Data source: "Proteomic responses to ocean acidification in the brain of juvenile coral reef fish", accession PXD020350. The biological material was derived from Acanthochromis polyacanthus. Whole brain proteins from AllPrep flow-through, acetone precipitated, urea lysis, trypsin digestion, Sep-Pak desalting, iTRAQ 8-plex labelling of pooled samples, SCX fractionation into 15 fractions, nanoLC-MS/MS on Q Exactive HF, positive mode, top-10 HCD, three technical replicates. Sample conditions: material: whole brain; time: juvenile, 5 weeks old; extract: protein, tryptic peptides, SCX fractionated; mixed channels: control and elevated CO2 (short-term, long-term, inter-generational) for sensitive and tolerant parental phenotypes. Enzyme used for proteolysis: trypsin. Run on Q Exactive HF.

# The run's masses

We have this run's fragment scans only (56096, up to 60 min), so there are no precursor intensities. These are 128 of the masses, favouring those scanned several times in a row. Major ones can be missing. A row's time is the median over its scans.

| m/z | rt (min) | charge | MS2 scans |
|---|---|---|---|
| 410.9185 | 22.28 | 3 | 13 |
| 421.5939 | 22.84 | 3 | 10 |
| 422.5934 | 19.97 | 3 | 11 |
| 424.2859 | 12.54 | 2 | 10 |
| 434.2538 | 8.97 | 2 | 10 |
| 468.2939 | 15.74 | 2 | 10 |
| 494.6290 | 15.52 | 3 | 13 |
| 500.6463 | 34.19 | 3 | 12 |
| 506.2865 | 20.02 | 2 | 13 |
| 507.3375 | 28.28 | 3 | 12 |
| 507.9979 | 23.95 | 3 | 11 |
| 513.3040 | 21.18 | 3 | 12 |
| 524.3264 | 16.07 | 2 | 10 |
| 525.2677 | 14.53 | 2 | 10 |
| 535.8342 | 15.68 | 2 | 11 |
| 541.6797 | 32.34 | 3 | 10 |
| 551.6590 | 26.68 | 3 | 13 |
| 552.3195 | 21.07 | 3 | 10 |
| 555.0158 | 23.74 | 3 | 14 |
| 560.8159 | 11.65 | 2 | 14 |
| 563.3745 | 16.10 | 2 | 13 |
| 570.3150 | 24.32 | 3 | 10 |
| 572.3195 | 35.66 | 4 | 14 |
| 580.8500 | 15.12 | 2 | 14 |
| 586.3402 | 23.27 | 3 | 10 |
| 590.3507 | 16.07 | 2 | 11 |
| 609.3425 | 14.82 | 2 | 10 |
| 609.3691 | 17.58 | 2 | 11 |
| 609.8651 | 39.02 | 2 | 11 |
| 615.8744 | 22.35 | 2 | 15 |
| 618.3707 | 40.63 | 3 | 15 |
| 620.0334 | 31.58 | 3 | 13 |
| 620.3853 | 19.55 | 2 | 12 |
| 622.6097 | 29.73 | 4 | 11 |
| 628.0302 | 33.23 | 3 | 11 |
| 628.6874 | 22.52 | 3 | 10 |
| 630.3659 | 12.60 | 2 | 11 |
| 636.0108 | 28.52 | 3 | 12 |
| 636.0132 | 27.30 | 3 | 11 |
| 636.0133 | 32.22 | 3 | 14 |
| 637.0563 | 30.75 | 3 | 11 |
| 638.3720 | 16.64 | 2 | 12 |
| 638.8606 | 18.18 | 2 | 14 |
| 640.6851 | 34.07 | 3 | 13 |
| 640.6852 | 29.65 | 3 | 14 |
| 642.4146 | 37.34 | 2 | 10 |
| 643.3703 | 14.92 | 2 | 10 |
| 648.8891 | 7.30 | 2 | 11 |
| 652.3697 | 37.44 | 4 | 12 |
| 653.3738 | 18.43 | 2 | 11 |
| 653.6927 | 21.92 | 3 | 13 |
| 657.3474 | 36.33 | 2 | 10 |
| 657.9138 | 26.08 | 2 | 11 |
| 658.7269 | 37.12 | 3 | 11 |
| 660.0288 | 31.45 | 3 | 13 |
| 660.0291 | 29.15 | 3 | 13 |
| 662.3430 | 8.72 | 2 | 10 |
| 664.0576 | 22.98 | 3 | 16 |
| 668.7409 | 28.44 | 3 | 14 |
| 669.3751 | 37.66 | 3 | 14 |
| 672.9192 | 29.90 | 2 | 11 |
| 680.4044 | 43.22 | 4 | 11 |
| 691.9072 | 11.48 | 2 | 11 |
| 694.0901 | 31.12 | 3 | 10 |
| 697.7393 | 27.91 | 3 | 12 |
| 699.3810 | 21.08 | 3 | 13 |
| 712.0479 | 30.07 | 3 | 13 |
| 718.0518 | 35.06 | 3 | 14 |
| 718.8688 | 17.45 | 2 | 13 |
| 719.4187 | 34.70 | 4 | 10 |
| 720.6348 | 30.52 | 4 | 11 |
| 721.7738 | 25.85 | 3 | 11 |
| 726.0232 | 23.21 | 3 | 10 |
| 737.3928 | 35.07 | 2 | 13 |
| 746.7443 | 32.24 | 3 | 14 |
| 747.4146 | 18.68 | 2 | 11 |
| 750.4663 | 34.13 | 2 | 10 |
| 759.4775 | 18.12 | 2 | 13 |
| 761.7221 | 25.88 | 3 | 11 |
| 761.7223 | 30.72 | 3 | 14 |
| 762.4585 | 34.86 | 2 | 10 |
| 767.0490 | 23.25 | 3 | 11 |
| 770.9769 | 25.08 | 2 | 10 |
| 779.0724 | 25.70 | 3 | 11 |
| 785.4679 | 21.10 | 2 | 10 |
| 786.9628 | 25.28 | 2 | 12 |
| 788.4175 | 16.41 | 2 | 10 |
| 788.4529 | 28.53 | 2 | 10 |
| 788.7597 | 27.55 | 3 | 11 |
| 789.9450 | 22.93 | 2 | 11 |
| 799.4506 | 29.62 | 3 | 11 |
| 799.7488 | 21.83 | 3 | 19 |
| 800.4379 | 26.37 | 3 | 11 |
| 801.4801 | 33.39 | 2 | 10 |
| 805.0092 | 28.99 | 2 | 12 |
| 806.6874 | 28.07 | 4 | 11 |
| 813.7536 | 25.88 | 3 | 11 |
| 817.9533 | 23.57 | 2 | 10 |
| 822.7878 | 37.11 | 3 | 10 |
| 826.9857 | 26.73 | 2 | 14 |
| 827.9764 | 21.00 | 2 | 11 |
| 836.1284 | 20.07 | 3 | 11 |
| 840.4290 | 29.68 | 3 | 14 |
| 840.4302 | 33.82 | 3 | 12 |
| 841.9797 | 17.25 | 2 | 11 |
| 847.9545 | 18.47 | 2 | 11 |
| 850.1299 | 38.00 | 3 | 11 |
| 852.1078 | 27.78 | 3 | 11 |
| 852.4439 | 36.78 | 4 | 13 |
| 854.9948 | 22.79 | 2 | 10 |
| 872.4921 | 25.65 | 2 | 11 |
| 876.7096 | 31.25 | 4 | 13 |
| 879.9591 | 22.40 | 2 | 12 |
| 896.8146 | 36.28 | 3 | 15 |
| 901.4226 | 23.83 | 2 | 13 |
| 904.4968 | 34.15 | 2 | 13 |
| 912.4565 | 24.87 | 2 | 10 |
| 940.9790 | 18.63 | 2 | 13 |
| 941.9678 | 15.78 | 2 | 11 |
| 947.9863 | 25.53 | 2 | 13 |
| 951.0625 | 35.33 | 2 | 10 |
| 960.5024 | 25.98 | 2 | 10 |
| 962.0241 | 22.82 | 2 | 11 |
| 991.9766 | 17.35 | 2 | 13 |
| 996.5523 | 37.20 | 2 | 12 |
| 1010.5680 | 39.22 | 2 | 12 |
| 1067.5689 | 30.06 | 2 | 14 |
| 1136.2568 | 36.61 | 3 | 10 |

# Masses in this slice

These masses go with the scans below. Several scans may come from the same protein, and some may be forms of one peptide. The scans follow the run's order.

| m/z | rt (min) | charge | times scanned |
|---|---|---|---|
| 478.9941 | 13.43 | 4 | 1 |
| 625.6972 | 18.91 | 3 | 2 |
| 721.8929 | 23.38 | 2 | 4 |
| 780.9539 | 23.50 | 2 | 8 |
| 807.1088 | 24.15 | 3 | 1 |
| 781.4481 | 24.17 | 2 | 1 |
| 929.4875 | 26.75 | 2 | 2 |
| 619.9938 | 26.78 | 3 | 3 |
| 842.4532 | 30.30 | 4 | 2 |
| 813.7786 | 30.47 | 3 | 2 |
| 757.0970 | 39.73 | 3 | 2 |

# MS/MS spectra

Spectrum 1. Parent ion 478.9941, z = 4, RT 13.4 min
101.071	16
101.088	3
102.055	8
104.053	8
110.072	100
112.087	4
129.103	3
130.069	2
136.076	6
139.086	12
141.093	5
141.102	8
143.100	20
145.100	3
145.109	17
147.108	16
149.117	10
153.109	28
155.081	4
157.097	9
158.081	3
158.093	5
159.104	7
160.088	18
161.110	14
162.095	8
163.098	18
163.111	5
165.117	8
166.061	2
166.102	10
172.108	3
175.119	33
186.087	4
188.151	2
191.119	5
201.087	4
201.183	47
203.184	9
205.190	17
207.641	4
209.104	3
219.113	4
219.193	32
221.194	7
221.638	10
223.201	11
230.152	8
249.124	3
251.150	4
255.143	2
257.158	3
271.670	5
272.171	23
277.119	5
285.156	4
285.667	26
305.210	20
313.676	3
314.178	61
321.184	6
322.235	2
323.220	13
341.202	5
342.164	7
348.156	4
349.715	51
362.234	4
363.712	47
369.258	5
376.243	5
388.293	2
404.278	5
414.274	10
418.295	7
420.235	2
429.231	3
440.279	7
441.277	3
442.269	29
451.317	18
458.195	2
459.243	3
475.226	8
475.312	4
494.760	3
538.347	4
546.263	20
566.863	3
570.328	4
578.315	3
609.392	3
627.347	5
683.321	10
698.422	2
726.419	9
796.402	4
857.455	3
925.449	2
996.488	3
Call: (itraq8)-HQAFEAELHANADR (0.99)
Protein: Spectrin alpha chain, non-erythrocytic 1 (A0A3Q1EVZ1)
Fragment assignments: Imm-Q (101.071) | Imm-E (102.055) | Imm-H (110.072) | Imm-R-NH3 (112.087) | y1-NH3 (158.093) | y1 (175.119) | b1^2 (221.638) | b2^2 (285.667) | cleaved tag (305.210) | b3^2 (321.184) | y6^2 (342.164) | int. AFE (348.156) | a1 (414.274) | b1 (442.269) | y4-NH3 (458.195) | b5^2 (459.243) | y4 (475.226) | b6^2 (494.760) | y5 (546.263) | b2 (570.328) | y6 (683.321) | y7 (796.402) | y8 (925.449) | y9 (996.488)

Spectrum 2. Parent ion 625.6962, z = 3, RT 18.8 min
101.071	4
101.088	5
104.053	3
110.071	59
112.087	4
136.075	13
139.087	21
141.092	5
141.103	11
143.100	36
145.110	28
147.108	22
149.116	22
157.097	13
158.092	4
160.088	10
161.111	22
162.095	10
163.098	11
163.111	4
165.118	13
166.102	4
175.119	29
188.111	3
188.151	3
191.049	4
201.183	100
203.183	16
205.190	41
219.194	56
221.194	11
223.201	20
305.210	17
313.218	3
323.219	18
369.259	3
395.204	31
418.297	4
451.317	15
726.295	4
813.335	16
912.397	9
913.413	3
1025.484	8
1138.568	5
Call: (itraq8)-K(itraq8)LLVSSEDYGR (0.99)
Protein: Spectrin alpha chain, non-erythrocytic 1 (A0A3Q1EVZ1)
Fragment assignments: Imm-R-NH3 (112.087) | Imm-Y (136.075) | y1-NH3 (158.092) | y1 (175.119) | cleaved tag (305.210) | b1^2 (369.259) | y3 (395.204) | y6 (726.295) | y7 (813.335) | y8 (912.397) | y9 (1025.484) | y10 (1138.568)

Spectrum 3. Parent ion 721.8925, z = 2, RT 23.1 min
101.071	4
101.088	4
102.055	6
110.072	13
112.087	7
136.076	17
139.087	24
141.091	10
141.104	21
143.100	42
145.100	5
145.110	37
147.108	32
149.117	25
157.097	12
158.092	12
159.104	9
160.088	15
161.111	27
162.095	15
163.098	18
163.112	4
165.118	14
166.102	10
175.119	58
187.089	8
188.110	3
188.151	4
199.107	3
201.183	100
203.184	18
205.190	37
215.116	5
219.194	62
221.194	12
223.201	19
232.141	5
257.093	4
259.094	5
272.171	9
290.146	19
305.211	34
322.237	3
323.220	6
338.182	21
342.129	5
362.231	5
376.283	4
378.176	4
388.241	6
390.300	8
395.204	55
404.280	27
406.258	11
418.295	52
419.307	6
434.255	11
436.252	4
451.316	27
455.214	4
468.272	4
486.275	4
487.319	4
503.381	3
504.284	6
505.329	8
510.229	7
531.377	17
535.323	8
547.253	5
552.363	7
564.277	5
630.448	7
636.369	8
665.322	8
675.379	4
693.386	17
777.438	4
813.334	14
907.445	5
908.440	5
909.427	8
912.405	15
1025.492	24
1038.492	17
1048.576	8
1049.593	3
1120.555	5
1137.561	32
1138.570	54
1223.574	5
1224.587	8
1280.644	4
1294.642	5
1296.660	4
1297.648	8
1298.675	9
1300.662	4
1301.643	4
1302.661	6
Against scan 2, this peptide measures about 432.30 Da lighter. Shared peaks include that scan's y1, y3, y7, y8 and y9.
Call: (itraq8)-LLVSSEDYGR (0.99)
Protein: Spectrin alpha chain, non-erythrocytic 1 (A0A3Q1EVZ1)
Fragment assignments: Imm-E (102.055) | Imm-R-NH3 (112.087) | Imm-Y (136.076) | y1-NH3 (158.092) | y1 (175.119) | y2-NH3 (215.116) | y2 (232.141) | cleaved tag (305.211) | y3-NH3 (378.176) | a1 (390.300) | y3 (395.204) | b1 (418.295) | a2 (503.381) | y4 (510.229) | b2 (531.377) | b3 (630.448) | y7 (813.334) | y8 (912.405) | y9 (1025.492) | b7 (1048.576)
Likely also present: (itraq8)-VMLETPEYR, 2+, precursor 721.39. Ions: y2 (338.182) | b2 (535.323) | y4 (564.277) | y5 (665.322) | y7 (907.445) | y8 (1038.492)

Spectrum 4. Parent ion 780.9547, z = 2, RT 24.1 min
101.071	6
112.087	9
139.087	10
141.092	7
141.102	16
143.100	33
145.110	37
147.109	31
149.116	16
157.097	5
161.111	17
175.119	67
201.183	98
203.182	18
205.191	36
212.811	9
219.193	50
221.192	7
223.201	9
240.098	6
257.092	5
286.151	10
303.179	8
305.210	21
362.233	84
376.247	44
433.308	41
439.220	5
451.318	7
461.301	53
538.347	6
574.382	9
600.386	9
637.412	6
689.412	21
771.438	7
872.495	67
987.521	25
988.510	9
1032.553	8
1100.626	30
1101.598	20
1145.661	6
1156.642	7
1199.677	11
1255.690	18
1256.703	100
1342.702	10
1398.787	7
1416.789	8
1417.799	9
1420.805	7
Call: (itraq8)-GVIDTGNALIQR (0.99)
Protein: Spectrin alpha chain, non-erythrocytic 1 (A0A3Q1EVZ1)
Fragment assignments: Imm-Q (101.071) | Imm-R-NH3 (112.087) | y1 (175.119) | y2-NH3 (286.151) | y2 (303.179) | b1 (362.233) | a2 (433.308) | b2 (461.301) | b3 (574.382) | y5 (600.386) | b4 (689.412) | y7 (771.438) | y8 (872.495) | y9 (987.521) | b8 (1032.553) | y10 (1100.626) | b9 (1145.661) | y11 (1199.677)

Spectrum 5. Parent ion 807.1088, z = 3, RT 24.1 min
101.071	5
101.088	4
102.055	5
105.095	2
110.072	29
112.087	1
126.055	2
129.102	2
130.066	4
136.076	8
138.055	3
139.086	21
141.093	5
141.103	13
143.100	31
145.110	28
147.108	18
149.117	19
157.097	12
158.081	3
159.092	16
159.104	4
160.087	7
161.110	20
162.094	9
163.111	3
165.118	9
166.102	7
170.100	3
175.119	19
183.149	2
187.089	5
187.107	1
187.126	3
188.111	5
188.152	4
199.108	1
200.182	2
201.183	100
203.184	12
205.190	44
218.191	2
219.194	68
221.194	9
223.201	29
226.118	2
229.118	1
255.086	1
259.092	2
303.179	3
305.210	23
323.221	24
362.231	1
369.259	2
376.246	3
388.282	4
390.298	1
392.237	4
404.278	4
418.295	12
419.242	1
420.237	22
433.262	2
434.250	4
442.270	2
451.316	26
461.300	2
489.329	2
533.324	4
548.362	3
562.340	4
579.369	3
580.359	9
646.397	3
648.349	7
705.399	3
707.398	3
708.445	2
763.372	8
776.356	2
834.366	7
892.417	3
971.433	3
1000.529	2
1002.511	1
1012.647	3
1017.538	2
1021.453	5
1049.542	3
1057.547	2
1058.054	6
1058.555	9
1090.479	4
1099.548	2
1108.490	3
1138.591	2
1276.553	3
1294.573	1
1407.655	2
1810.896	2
Call: (itraq8)-DLDDEESWIK(itraq8)EK(itraq8) (0.90)
Protein: Spectrin alpha chain, non-erythrocytic 1 (A0A3Q1EVZ1)
Fragment assignments: Imm-E (102.055) | Imm-W (159.092) | cleaved tag (305.210) | b1 (420.237) | y1 (451.316) | b2 (533.324) | y2-H2O (562.340) | y2 (580.359) | b3 (648.349) | b4 (763.372) | b5 (892.417) | y11^2 (1000.529) | y3 (1012.647) | b6 (1021.453) | b7-H2O (1090.479) | b7 (1108.490) | b8-H2O (1276.553) | b8 (1294.573) | b9 (1407.655)

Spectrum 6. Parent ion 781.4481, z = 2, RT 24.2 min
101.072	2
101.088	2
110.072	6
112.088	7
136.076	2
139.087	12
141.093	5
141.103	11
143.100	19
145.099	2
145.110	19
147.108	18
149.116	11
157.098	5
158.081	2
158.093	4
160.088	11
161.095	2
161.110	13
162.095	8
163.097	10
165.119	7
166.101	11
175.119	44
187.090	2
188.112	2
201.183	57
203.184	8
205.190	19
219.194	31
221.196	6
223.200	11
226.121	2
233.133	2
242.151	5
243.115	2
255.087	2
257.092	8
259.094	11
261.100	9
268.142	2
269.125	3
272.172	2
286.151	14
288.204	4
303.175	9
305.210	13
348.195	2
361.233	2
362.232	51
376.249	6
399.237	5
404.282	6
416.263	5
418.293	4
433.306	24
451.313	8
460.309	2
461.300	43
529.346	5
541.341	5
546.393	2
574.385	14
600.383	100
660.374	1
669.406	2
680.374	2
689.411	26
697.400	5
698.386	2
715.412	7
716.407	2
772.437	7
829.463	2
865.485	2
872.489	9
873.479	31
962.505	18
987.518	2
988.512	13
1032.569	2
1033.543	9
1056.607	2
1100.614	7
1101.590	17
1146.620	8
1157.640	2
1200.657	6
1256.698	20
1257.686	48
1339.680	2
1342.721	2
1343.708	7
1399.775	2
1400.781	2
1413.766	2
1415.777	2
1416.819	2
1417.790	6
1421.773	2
Against scan 4, the neutral mass is about 0.99 Da heavier. Shared peaks include that scan's b1, b2, b3, b4, y1, y2 and y5. Shifted by that mass: that scan's b8 to 1033.543, y7 to 772.437, y8 to 873.479, y9 to 988.512, y10 to 1101.590.
Call: (itraq8)-GVIDTGN(deam)ALIQR (0.99)
Protein: Spectrin alpha chain, non-erythrocytic 1 (A0A3Q1EVZ1)
Fragment assignments: Imm-Q (101.072) | Imm-R-NH3 (112.088) | y1-NH3 (158.093) | y1 (175.119) | int. IQ (242.151) | y2-NH3 (286.151) | y2 (303.175) | cleaved tag (305.210) | b1 (362.232) | y3-NH3 (399.237) | y3 (416.263) | a2 (433.306) | b2 (461.300) | y4 (529.346) | a3 (546.393) | b3 (574.385) | y5 (600.383) | b4 (689.411) | y6-NH3 (698.386) | y6 (715.412) | y7 (772.437) | b6-H2O (829.463) | y8 (873.479) | b7 (962.505) | y9 (988.512) | b8 (1033.543) | y10 (1101.590) | b9 (1146.620) | y11 (1200.657)

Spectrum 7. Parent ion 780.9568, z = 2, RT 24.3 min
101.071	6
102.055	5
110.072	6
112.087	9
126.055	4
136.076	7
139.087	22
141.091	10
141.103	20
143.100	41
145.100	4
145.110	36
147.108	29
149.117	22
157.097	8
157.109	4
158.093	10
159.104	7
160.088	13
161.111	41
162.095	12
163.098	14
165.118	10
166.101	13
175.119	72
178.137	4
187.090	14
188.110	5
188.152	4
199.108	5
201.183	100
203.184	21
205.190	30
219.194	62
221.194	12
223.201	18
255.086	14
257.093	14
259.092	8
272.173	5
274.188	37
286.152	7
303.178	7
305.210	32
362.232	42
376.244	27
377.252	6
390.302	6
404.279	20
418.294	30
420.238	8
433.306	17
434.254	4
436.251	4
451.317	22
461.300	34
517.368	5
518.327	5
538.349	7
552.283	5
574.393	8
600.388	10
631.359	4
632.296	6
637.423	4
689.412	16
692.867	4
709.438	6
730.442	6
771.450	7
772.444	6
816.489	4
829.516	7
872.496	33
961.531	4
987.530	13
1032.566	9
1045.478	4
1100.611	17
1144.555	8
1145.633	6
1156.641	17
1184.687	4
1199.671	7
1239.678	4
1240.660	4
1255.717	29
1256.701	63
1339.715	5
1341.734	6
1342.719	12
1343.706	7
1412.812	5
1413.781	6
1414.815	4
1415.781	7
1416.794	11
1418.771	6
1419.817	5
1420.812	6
The same precursor as scan 4 and at about the same time. The peaks in common include scan 4's y1, y2, y5, y7, y8, y9, y10 and y11.
Call: (itraq8)-GVIDTGNALIQR (0.99)
Protein: Spectrin alpha chain, non-erythrocytic 1 (A0A3Q1EVZ1)
Fragment assignments: Imm-Q (101.071) | Imm-R-NH3 (112.087) | y1-H2O (157.109) | y1-NH3 (158.093) | y1 (175.119) | y2-NH3 (286.152) | y2 (303.178) | b1 (362.232) | a2 (433.306) | b2 (461.300) | b3 (574.393) | y5 (600.388) | b4 (689.412) | y7 (771.450) | prec-NH3^2 (772.444) | y8 (872.496) | b7 (961.531) | y9 (987.530) | b8 (1032.566) | y10 (1100.611) | b9 (1145.633) | y11 (1199.671)

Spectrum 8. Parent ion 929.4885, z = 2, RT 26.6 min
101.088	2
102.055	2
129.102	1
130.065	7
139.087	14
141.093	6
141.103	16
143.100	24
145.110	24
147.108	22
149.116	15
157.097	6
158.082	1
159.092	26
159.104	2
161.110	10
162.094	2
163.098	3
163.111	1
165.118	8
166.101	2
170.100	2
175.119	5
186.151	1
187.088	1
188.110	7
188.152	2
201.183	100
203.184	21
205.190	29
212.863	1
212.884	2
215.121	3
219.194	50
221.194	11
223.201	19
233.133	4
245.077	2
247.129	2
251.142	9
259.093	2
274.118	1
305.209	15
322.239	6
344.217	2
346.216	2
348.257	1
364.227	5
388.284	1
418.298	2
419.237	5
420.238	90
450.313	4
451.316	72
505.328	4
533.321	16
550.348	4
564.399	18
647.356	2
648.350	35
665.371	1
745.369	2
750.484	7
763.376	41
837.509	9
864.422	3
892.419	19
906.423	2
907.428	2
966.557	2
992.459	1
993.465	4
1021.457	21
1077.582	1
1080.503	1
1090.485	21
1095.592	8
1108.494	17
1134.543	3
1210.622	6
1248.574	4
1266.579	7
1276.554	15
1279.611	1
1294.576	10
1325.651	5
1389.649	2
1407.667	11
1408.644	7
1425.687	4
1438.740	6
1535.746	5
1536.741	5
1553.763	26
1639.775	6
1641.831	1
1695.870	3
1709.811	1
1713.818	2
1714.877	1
Compared with scan 5, this peptide measures about 561.34 Da lighter. Recurring here: that scan's b3, b4, b5, b6, b7, b8, b9 and y1.
Call: (itraq8)-DLDDEESWIK(itraq8) (0.99)
Protein: Spectrin alpha chain, non-erythrocytic 1 (A0A3Q1EVZ1)
Fragment assignments: Imm-E (102.055) | Imm-W (159.092) | int. DE (245.077) | int. EE (259.093) | int. SW (274.118) | cleaved tag (305.209) | b1 (420.238) | y1 (451.316) | a2 (505.328) | b2 (533.321) | y2 (564.399) | b3 (648.350) | b4-H2O (745.369) | y3 (750.484) | b4 (763.376) | y4 (837.509) | a5 (864.422) | b5 (892.419) | y5 (966.557) | a6 (993.465) | b6 (1021.457) | y6-H2O (1077.582) | a7 (1080.503) | b7-H2O (1090.485) | y6 (1095.592) | b7 (1108.494) | y7 (1210.622) | a8 (1266.579) | b8-H2O (1276.554) | b8 (1294.576) | y8 (1325.651) | b9-H2O (1389.649) | b9 (1407.667) | y9 (1438.740)

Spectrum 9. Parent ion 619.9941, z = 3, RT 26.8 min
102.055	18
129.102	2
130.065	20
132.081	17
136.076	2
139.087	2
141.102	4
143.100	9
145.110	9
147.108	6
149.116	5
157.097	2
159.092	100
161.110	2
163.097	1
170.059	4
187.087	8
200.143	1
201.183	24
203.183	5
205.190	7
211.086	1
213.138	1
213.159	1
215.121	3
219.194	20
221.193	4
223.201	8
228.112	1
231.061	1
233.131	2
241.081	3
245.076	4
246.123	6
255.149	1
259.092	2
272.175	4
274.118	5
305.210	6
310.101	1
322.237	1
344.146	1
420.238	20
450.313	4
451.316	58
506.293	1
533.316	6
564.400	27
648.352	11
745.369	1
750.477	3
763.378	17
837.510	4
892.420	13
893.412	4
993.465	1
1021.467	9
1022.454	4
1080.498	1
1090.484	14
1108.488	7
The same neutral mass as scan 8, at another charge and at about the same time. Recurring here: that scan's b4, b5, b6, b7, y1, y2, y3 and y4.
Call: (itraq8)-DLDDEESWIK(itraq8) (0.99)
Protein: Spectrin alpha chain, non-erythrocytic 1 (A0A3Q1EVZ1)
Fragment assignments: Imm-E (102.055) | Imm-W (159.092) | int. DD (231.061) | int. EE-H2O (241.081) | int. DE (245.076) | int. SW-CO (246.123) | int. EE (259.092) | int. SW (274.118) | cleaved tag (305.210) | int. LDD (344.146) | b1 (420.238) | y1 (451.316) | b2 (533.316) | y2 (564.400) | b3 (648.352) | b4-H2O (745.369) | y3 (750.477) | b4 (763.378) | y4 (837.510) | b5 (892.420) | a6 (993.465) | b6 (1021.467) | a7 (1080.498) | b7-H2O (1090.484) | b7 (1108.488)

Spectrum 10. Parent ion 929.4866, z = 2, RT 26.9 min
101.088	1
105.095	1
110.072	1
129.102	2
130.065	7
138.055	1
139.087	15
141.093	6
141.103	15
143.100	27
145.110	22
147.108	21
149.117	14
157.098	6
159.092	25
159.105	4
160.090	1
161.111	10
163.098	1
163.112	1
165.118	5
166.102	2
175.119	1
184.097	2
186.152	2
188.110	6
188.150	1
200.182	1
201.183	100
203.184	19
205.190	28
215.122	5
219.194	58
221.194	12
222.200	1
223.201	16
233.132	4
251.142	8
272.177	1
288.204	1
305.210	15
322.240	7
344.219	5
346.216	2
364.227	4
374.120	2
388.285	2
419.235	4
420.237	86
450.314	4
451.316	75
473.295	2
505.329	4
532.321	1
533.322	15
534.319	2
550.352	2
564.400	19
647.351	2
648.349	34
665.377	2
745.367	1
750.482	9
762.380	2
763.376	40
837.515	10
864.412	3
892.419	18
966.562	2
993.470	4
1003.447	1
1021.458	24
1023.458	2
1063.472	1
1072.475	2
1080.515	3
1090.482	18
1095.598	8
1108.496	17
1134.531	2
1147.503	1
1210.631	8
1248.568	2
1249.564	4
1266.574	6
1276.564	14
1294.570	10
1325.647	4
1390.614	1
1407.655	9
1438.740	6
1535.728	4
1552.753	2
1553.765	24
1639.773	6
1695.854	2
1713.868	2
Same neutral mass as scan 9, in a different charge state and at about the same time. Recurring here: scan 9's b4, b5, b6, b7, y1, y2, y3 and y4.
Call: (itraq8)-DLDDEESWIK(itraq8) (0.99)
Protein: Spectrin alpha chain, non-erythrocytic 1 (A0A3Q1EVZ1)
Fragment assignments: Imm-W (159.092) | cleaved tag (305.210) | int. DEE (374.120) | b1 (420.237) | y1 (451.316) | a2 (505.329) | b2 (533.322) | y2 (564.400) | b3 (648.349) | b4-H2O (745.367) | y3 (750.482) | b4 (763.376) | y4 (837.515) | b5 (892.419) | y5 (966.562) | a6 (993.470) | b6-H2O (1003.447) | b6 (1021.458) | b7-H2O (1090.482) | y6 (1095.598) | b7 (1108.496) | y7 (1210.631) | a8 (1266.574) | b8-H2O (1276.564) | b8 (1294.570) | y8 (1325.647) | b9 (1407.655) | y9 (1438.740)

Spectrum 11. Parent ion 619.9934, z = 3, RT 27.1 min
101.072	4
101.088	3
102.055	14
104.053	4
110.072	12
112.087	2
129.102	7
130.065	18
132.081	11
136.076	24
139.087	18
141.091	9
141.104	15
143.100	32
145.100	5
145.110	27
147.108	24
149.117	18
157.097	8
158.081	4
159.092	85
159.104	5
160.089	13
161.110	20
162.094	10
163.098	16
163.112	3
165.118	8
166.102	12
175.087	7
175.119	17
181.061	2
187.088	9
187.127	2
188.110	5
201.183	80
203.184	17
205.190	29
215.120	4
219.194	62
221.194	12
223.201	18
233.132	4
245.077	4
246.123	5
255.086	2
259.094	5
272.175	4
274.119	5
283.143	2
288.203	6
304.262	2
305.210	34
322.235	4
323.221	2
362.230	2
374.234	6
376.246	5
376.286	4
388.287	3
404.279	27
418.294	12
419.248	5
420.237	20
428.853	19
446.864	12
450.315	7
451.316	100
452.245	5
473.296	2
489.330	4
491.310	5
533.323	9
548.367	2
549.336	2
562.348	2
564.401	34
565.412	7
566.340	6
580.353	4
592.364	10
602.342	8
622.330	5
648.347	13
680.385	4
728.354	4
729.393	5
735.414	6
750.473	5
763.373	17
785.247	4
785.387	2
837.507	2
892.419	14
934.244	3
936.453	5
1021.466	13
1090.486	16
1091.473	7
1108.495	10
Same neutral mass as scan 10, in a different charge state and at about the same time. Recurring here: that scan's b4, b5, b6, b7, y1, y2, y3 and y4.
Call: (itraq8)-DLDDEESWIK(itraq8) (0.99)
Protein: Spectrin alpha chain, non-erythrocytic 1 (A0A3Q1EVZ1)
Fragment assignments: Imm-E (102.055) | Imm-W (159.092) | cleaved tag (305.210) | b1 (420.237) | y1 (451.316) | b2 (533.323) | y2 (564.401) | b3 (648.347) | y3 (750.473) | b4 (763.373) | y4 (837.507) | b5 (892.419) | b6 (1021.466) | b7-H2O (1090.486) | b7 (1108.495)

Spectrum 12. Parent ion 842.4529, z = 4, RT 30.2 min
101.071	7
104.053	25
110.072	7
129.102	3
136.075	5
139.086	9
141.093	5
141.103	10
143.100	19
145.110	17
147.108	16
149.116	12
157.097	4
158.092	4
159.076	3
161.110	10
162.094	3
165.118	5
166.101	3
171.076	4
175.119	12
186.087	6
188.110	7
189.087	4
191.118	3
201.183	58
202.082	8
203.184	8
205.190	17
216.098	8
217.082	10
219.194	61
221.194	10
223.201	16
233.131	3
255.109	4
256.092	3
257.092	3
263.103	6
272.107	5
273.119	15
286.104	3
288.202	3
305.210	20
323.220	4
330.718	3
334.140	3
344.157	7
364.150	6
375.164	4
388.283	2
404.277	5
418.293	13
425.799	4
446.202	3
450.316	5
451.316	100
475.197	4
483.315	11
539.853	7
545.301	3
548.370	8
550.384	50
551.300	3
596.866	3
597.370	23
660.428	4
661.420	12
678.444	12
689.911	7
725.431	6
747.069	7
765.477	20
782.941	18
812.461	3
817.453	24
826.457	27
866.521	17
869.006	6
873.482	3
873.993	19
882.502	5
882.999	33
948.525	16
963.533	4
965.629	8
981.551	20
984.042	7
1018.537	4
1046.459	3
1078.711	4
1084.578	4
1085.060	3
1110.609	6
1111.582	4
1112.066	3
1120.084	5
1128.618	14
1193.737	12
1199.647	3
Call: (itraq8)-LK(itraq8)DLN(deam)GQADSLMASNAFDTSQVK(itraq8) (0.99)
Protein: Spectrin alpha chain, non-erythrocytic 1 (A0A3Q1EVZ1)
Fragment assignments: Imm-Q (101.071) | Imm-M (104.053) | int. GQ-CO (158.092) | int. AS (159.076) | int. TS-H2O (171.076) | int. GQ (186.087) | int. TS (189.087) | int. SN (202.082) | int. SQ (216.098) | int. DT (217.082) | int. ASN-H2O (255.109) | int. FD (263.103) | int. ASN (273.119) | cleaved tag (305.210) | int. AFD (334.140) | int. ASNA (344.157) | int. FDT (364.150) | b1 (418.293) | b2^2 (425.799) | y1 (451.316) | b3^2 (483.315) | b4^2 (539.853) | y2 (550.384) | b5^2 (597.370) | y3-NH3 (661.420) | y3 (678.444) | b7^2 (689.911) | b8^2 (725.431) | y4 (765.477) | b9^2 (782.941) | b10-H2O^2 (817.453) | b10^2 (826.457) | y5 (866.521) | b11-H2O^2 (873.993) | b11^2 (882.999) | b12^2 (948.525) | y6-H2O (963.533) | b3 (965.629) | y6 (981.551) | b13^2 (984.042) | b14-H2O^2 (1018.537) | b4 (1078.711) | b15^2 (1084.578) | y7-H2O (1110.609) | y7-NH3 (1111.582) | b16^2 (1120.084) | y7 (1128.618) | b5 (1193.737) | y8 (1199.647)

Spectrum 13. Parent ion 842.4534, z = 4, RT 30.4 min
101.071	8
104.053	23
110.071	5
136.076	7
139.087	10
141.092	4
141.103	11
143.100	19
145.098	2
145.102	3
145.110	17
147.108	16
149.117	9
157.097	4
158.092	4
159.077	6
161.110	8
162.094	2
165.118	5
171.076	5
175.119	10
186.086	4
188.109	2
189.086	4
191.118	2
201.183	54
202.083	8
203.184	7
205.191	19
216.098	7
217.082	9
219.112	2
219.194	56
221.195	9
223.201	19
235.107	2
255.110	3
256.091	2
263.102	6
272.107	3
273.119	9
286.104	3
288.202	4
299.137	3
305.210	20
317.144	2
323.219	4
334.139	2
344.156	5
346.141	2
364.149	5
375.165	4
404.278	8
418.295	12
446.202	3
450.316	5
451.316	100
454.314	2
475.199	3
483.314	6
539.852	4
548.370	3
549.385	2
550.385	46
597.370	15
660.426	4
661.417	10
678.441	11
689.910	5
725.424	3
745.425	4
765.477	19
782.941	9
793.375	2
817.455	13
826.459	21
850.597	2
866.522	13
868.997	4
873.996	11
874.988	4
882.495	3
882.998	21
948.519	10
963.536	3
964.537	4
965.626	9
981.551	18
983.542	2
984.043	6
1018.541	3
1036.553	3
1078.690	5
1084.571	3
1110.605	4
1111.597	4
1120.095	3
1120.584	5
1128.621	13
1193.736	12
The same precursor as scan 12 and at about the same time. Shared peaks include scan 12's b16^2, y1, y2, y3, y4, y5, y6 and y7.
Call: (itraq8)-LK(itraq8)DLN(deam)GQADSLMASNAFDTSQVK(itraq8) (0.99)
Protein: Spectrin alpha chain, non-erythrocytic 1 (A0A3Q1EVZ1)
Fragment assignments: Imm-Q (101.071) | Imm-M (104.053) | int. GQ-CO (158.092) | int. AS (159.077) | int. TS-H2O (171.076) | int. GQ (186.086) | int. TS (189.086) | int. AF-CO (191.118) | int. SN (202.083) | int. SQ (216.098) | int. DT (217.082) | int. AF (219.112) | int. FD-CO (235.107) | int. ASN-H2O (255.110) | int. FD (263.102) | int. ASN (273.119) | int. TSQ-H2O (299.137) | cleaved tag (305.210) | int. TSQ (317.144) | int. AFD (334.139) | int. ASNA (344.156) | int. FDT-H2O (346.141) | int. FDT (364.149) | b1 (418.295) | y1 (451.316) | b3^2 (483.314) | b4^2 (539.852) | y2 (550.385) | b5^2 (597.370) | y3-NH3 (661.417) | y3 (678.441) | b7^2 (689.910) | b8^2 (725.424) | y4 (765.477) | b9^2 (782.941) | b10-H2O^2 (817.455) | b10^2 (826.459) | b2 (850.597) | y5 (866.522) | b11-H2O^2 (873.996) | b11^2 (882.998) | b12^2 (948.519) | y6-H2O (963.536) | y6-NH3 (964.537) | b3 (965.626) | y6 (981.551) | b13^2 (984.043) | b14-H2O^2 (1018.541) | b4 (1078.690) | b15^2 (1084.571) | y7-H2O (1110.605) | y7-NH3 (1111.597) | b16^2 (1120.095) | y7 (1128.621) | b5 (1193.736)

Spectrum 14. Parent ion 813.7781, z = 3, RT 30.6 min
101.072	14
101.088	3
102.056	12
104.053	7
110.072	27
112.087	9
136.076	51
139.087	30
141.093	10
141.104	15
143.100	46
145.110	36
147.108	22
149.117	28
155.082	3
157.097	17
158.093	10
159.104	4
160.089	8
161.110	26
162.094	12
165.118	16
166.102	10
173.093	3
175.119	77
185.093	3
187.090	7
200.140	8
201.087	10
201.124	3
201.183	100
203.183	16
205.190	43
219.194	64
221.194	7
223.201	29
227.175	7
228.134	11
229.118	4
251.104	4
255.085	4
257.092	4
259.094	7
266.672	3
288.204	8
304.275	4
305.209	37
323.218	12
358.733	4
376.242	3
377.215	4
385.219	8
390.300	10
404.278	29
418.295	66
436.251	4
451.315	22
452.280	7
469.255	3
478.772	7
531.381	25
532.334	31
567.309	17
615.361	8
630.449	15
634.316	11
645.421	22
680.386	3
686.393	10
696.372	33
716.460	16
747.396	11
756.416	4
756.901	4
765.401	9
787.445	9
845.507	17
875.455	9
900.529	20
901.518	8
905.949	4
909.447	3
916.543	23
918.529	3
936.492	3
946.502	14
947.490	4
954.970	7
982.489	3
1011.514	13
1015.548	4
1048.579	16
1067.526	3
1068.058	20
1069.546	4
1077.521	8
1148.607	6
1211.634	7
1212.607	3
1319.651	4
Compared with scan 3, the neutral mass is about 996.54 Da heavier. Shared peaks include scan 3's b1, b2, b3, b7 and y1.
Call: (itraq8)-LLVSSEDYGRDLTGVQNLR (0.99)
Protein: Spectrin alpha chain, non-erythrocytic 1 (A0A3Q1EVZ1)
Fragment assignments: Imm-Q (101.072) | Imm-E (102.056) | Imm-R-NH3 (112.087) | Imm-Y (136.076) | y1-NH3 (158.093) | y1 (175.119) | y2 (288.204) | cleaved tag (305.209) | y3-NH3 (385.219) | a1 (390.300) | b1 (418.295) | b2 (531.381) | b3 (630.449) | y6 (686.393) | y12^2 (696.372) | y7 (787.445) | y8 (900.529) | b15-H2O^2 (946.502) | y17^2 (954.970) | y18^2 (1011.514) | y9 (1015.548) | b7 (1048.579) | b17-NH3^2 (1068.058) | b8 (1211.634)

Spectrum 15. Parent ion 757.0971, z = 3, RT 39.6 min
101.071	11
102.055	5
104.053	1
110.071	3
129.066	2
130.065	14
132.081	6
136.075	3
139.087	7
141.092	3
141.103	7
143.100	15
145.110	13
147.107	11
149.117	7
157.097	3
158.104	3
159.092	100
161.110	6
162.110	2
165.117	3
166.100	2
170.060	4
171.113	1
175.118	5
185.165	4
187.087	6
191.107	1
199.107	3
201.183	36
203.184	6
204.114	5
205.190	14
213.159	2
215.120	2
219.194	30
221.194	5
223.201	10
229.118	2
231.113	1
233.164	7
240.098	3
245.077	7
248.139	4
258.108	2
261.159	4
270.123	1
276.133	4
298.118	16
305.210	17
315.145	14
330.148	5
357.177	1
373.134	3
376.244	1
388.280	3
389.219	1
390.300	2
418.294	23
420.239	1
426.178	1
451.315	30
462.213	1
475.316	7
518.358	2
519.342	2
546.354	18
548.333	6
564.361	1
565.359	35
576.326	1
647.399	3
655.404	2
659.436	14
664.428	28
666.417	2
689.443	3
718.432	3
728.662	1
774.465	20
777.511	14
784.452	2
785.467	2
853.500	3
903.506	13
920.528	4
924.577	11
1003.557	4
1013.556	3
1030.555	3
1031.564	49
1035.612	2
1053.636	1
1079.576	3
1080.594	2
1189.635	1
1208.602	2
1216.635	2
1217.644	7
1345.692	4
Call: (itraq8)-LGALDEQWQFLVNK(itraq8) (0.99)
Protein: Spectrin alpha chain, non-erythrocytic 1 (A0A3Q1EVZ1)
Fragment assignments: Imm-Q (101.071) | Imm-E (102.055) | int. GA (129.066) | Imm-W (159.092) | int. LV-CO (185.165) | int. LV (213.159) | int. LD (229.118) | int. FL-CO (233.164) | int. EQ-H2O (240.098) | int. DE (245.077) | int. QF-CO (248.139) | int. EQ (258.108) | int. FL (261.159) | int. QF (276.133) | cleaved tag (305.210) | int. QW (315.145) | int. GALD (357.177) | int. DEQ (373.134) | int. QFL (389.219) | a1 (390.300) | b1 (418.294) | y1 (451.315) | int. WQF (462.213) | b2 (475.316) | a3 (518.358) | b3 (546.354) | y2-NH3 (548.333) | y2 (565.359) | y3-NH3 (647.399) | b4 (659.436) | y3 (664.428) | b5 (774.465) | y4 (777.511) | b6 (903.506) | y5 (924.577) | b7-H2O (1013.556) | b7 (1031.564) | y6-NH3 (1035.612) | b8 (1217.644) | b9 (1345.692)

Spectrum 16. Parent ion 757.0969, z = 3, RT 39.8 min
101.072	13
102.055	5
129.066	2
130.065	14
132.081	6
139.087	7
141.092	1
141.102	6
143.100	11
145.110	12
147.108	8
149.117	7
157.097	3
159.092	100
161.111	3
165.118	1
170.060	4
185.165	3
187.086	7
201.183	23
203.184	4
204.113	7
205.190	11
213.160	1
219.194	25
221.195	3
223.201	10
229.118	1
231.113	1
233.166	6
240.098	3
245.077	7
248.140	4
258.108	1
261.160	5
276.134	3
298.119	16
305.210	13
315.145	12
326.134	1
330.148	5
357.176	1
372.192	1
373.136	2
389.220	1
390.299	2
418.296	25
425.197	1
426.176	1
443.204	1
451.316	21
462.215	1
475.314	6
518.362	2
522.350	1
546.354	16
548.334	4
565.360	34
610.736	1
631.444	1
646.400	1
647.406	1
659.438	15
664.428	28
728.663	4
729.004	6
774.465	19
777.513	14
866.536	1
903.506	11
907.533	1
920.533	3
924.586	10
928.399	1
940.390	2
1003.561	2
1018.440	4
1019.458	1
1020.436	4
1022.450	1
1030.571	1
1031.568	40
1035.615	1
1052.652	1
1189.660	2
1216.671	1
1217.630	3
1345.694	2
Same precursor as scan 15 and at about the same time. Shared peaks include scan 15's b6, b7, b9, y1, y2, y3, y4 and y5.
Call: (itraq8)-LGALDEQWQFLVNK(itraq8) (0.99)
Protein: Spectrin alpha chain, non-erythrocytic 1 (A0A3Q1EVZ1)
Fragment assignments: Imm-Q (101.072) | Imm-E (102.055) | int. GA (129.066) | Imm-W (159.092) | int. LV-CO (185.165) | int. LV (213.160) | int. LD (229.118) | int. FL-CO (233.166) | int. EQ-H2O (240.098) | int. DE (245.077) | int. QF-CO (248.140) | int. EQ (258.108) | int. FL (261.160) | int. QF (276.134) | cleaved tag (305.210) | int. QW (315.145) | int. GALD (357.176) | int. DEQ (373.136) | int. QFL (389.220) | a1 (390.299) | b1 (418.296) | int. QWQ (443.204) | y1 (451.316) | int. WQF (462.215) | b2 (475.314) | a3 (518.362) | b3 (546.354) | y2-NH3 (548.334) | y2 (565.360) | a4 (631.444) | y3-NH3 (647.406) | b4 (659.438) | y3 (664.428) | b5 (774.465) | y4 (777.513) | b6 (903.506) | y5 (924.586) | b7 (1031.568) | y6-NH3 (1035.615) | b9 (1345.694)

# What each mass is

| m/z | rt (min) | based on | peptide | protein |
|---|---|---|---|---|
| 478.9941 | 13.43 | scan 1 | (itraq8)-HQAFEAELHANADR | Spectrin alpha chain, non-erythrocytic 1 (A0A3Q1EVZ1) |
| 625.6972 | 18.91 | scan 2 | (itraq8)-K(itraq8)LLVSSEDYGR | Spectrin alpha chain, non-erythrocytic 1 (A0A3Q1EVZ1) |
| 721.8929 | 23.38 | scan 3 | (itraq8)-LLVSSEDYGR | Spectrin alpha chain, non-erythrocytic 1 (A0A3Q1EVZ1) |
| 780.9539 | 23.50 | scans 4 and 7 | (itraq8)-GVIDTGNALIQR | Spectrin alpha chain, non-erythrocytic 1 (A0A3Q1EVZ1) |
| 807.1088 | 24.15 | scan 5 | (itraq8)-DLDDEESWIK(itraq8)EK(itraq8) | Spectrin alpha chain, non-erythrocytic 1 (A0A3Q1EVZ1) |
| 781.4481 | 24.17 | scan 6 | (itraq8)-GVIDTGN(deam)ALIQR | Spectrin alpha chain, non-erythrocytic 1 (A0A3Q1EVZ1) |
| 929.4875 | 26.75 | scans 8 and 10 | (itraq8)-DLDDEESWIK(itraq8) | Spectrin alpha chain, non-erythrocytic 1 (A0A3Q1EVZ1) |
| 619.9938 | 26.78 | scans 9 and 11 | (itraq8)-DLDDEESWIK(itraq8) | Spectrin alpha chain, non-erythrocytic 1 (A0A3Q1EVZ1) |
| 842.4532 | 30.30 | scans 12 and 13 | (itraq8)-LK(itraq8)DLN(deam)GQADSLMASNAFDTSQVK(itraq8) | Spectrin alpha chain, non-erythrocytic 1 (A0A3Q1EVZ1) |
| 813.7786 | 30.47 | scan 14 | (itraq8)-LLVSSEDYGRDLTGVQNLR | Spectrin alpha chain, non-erythrocytic 1 (A0A3Q1EVZ1) |
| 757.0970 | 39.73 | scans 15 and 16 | (itraq8)-LGALDEQWQFLVNK(itraq8) | Spectrin alpha chain, non-erythrocytic 1 (A0A3Q1EVZ1) |

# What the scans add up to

- Scans 1, 2, 3, 4, 5, 6, 7, 8, 9, 10, 11, 12, 13, 14, 15 and 16: 9 peptides of Spectrin alpha chain, non-erythrocytic 1 (A0A3Q1EVZ1). These scans cover residues 1474-1487, 1490-1501, 1515-1528, 1596-1618 and 1654-1685 of its 2348 residues.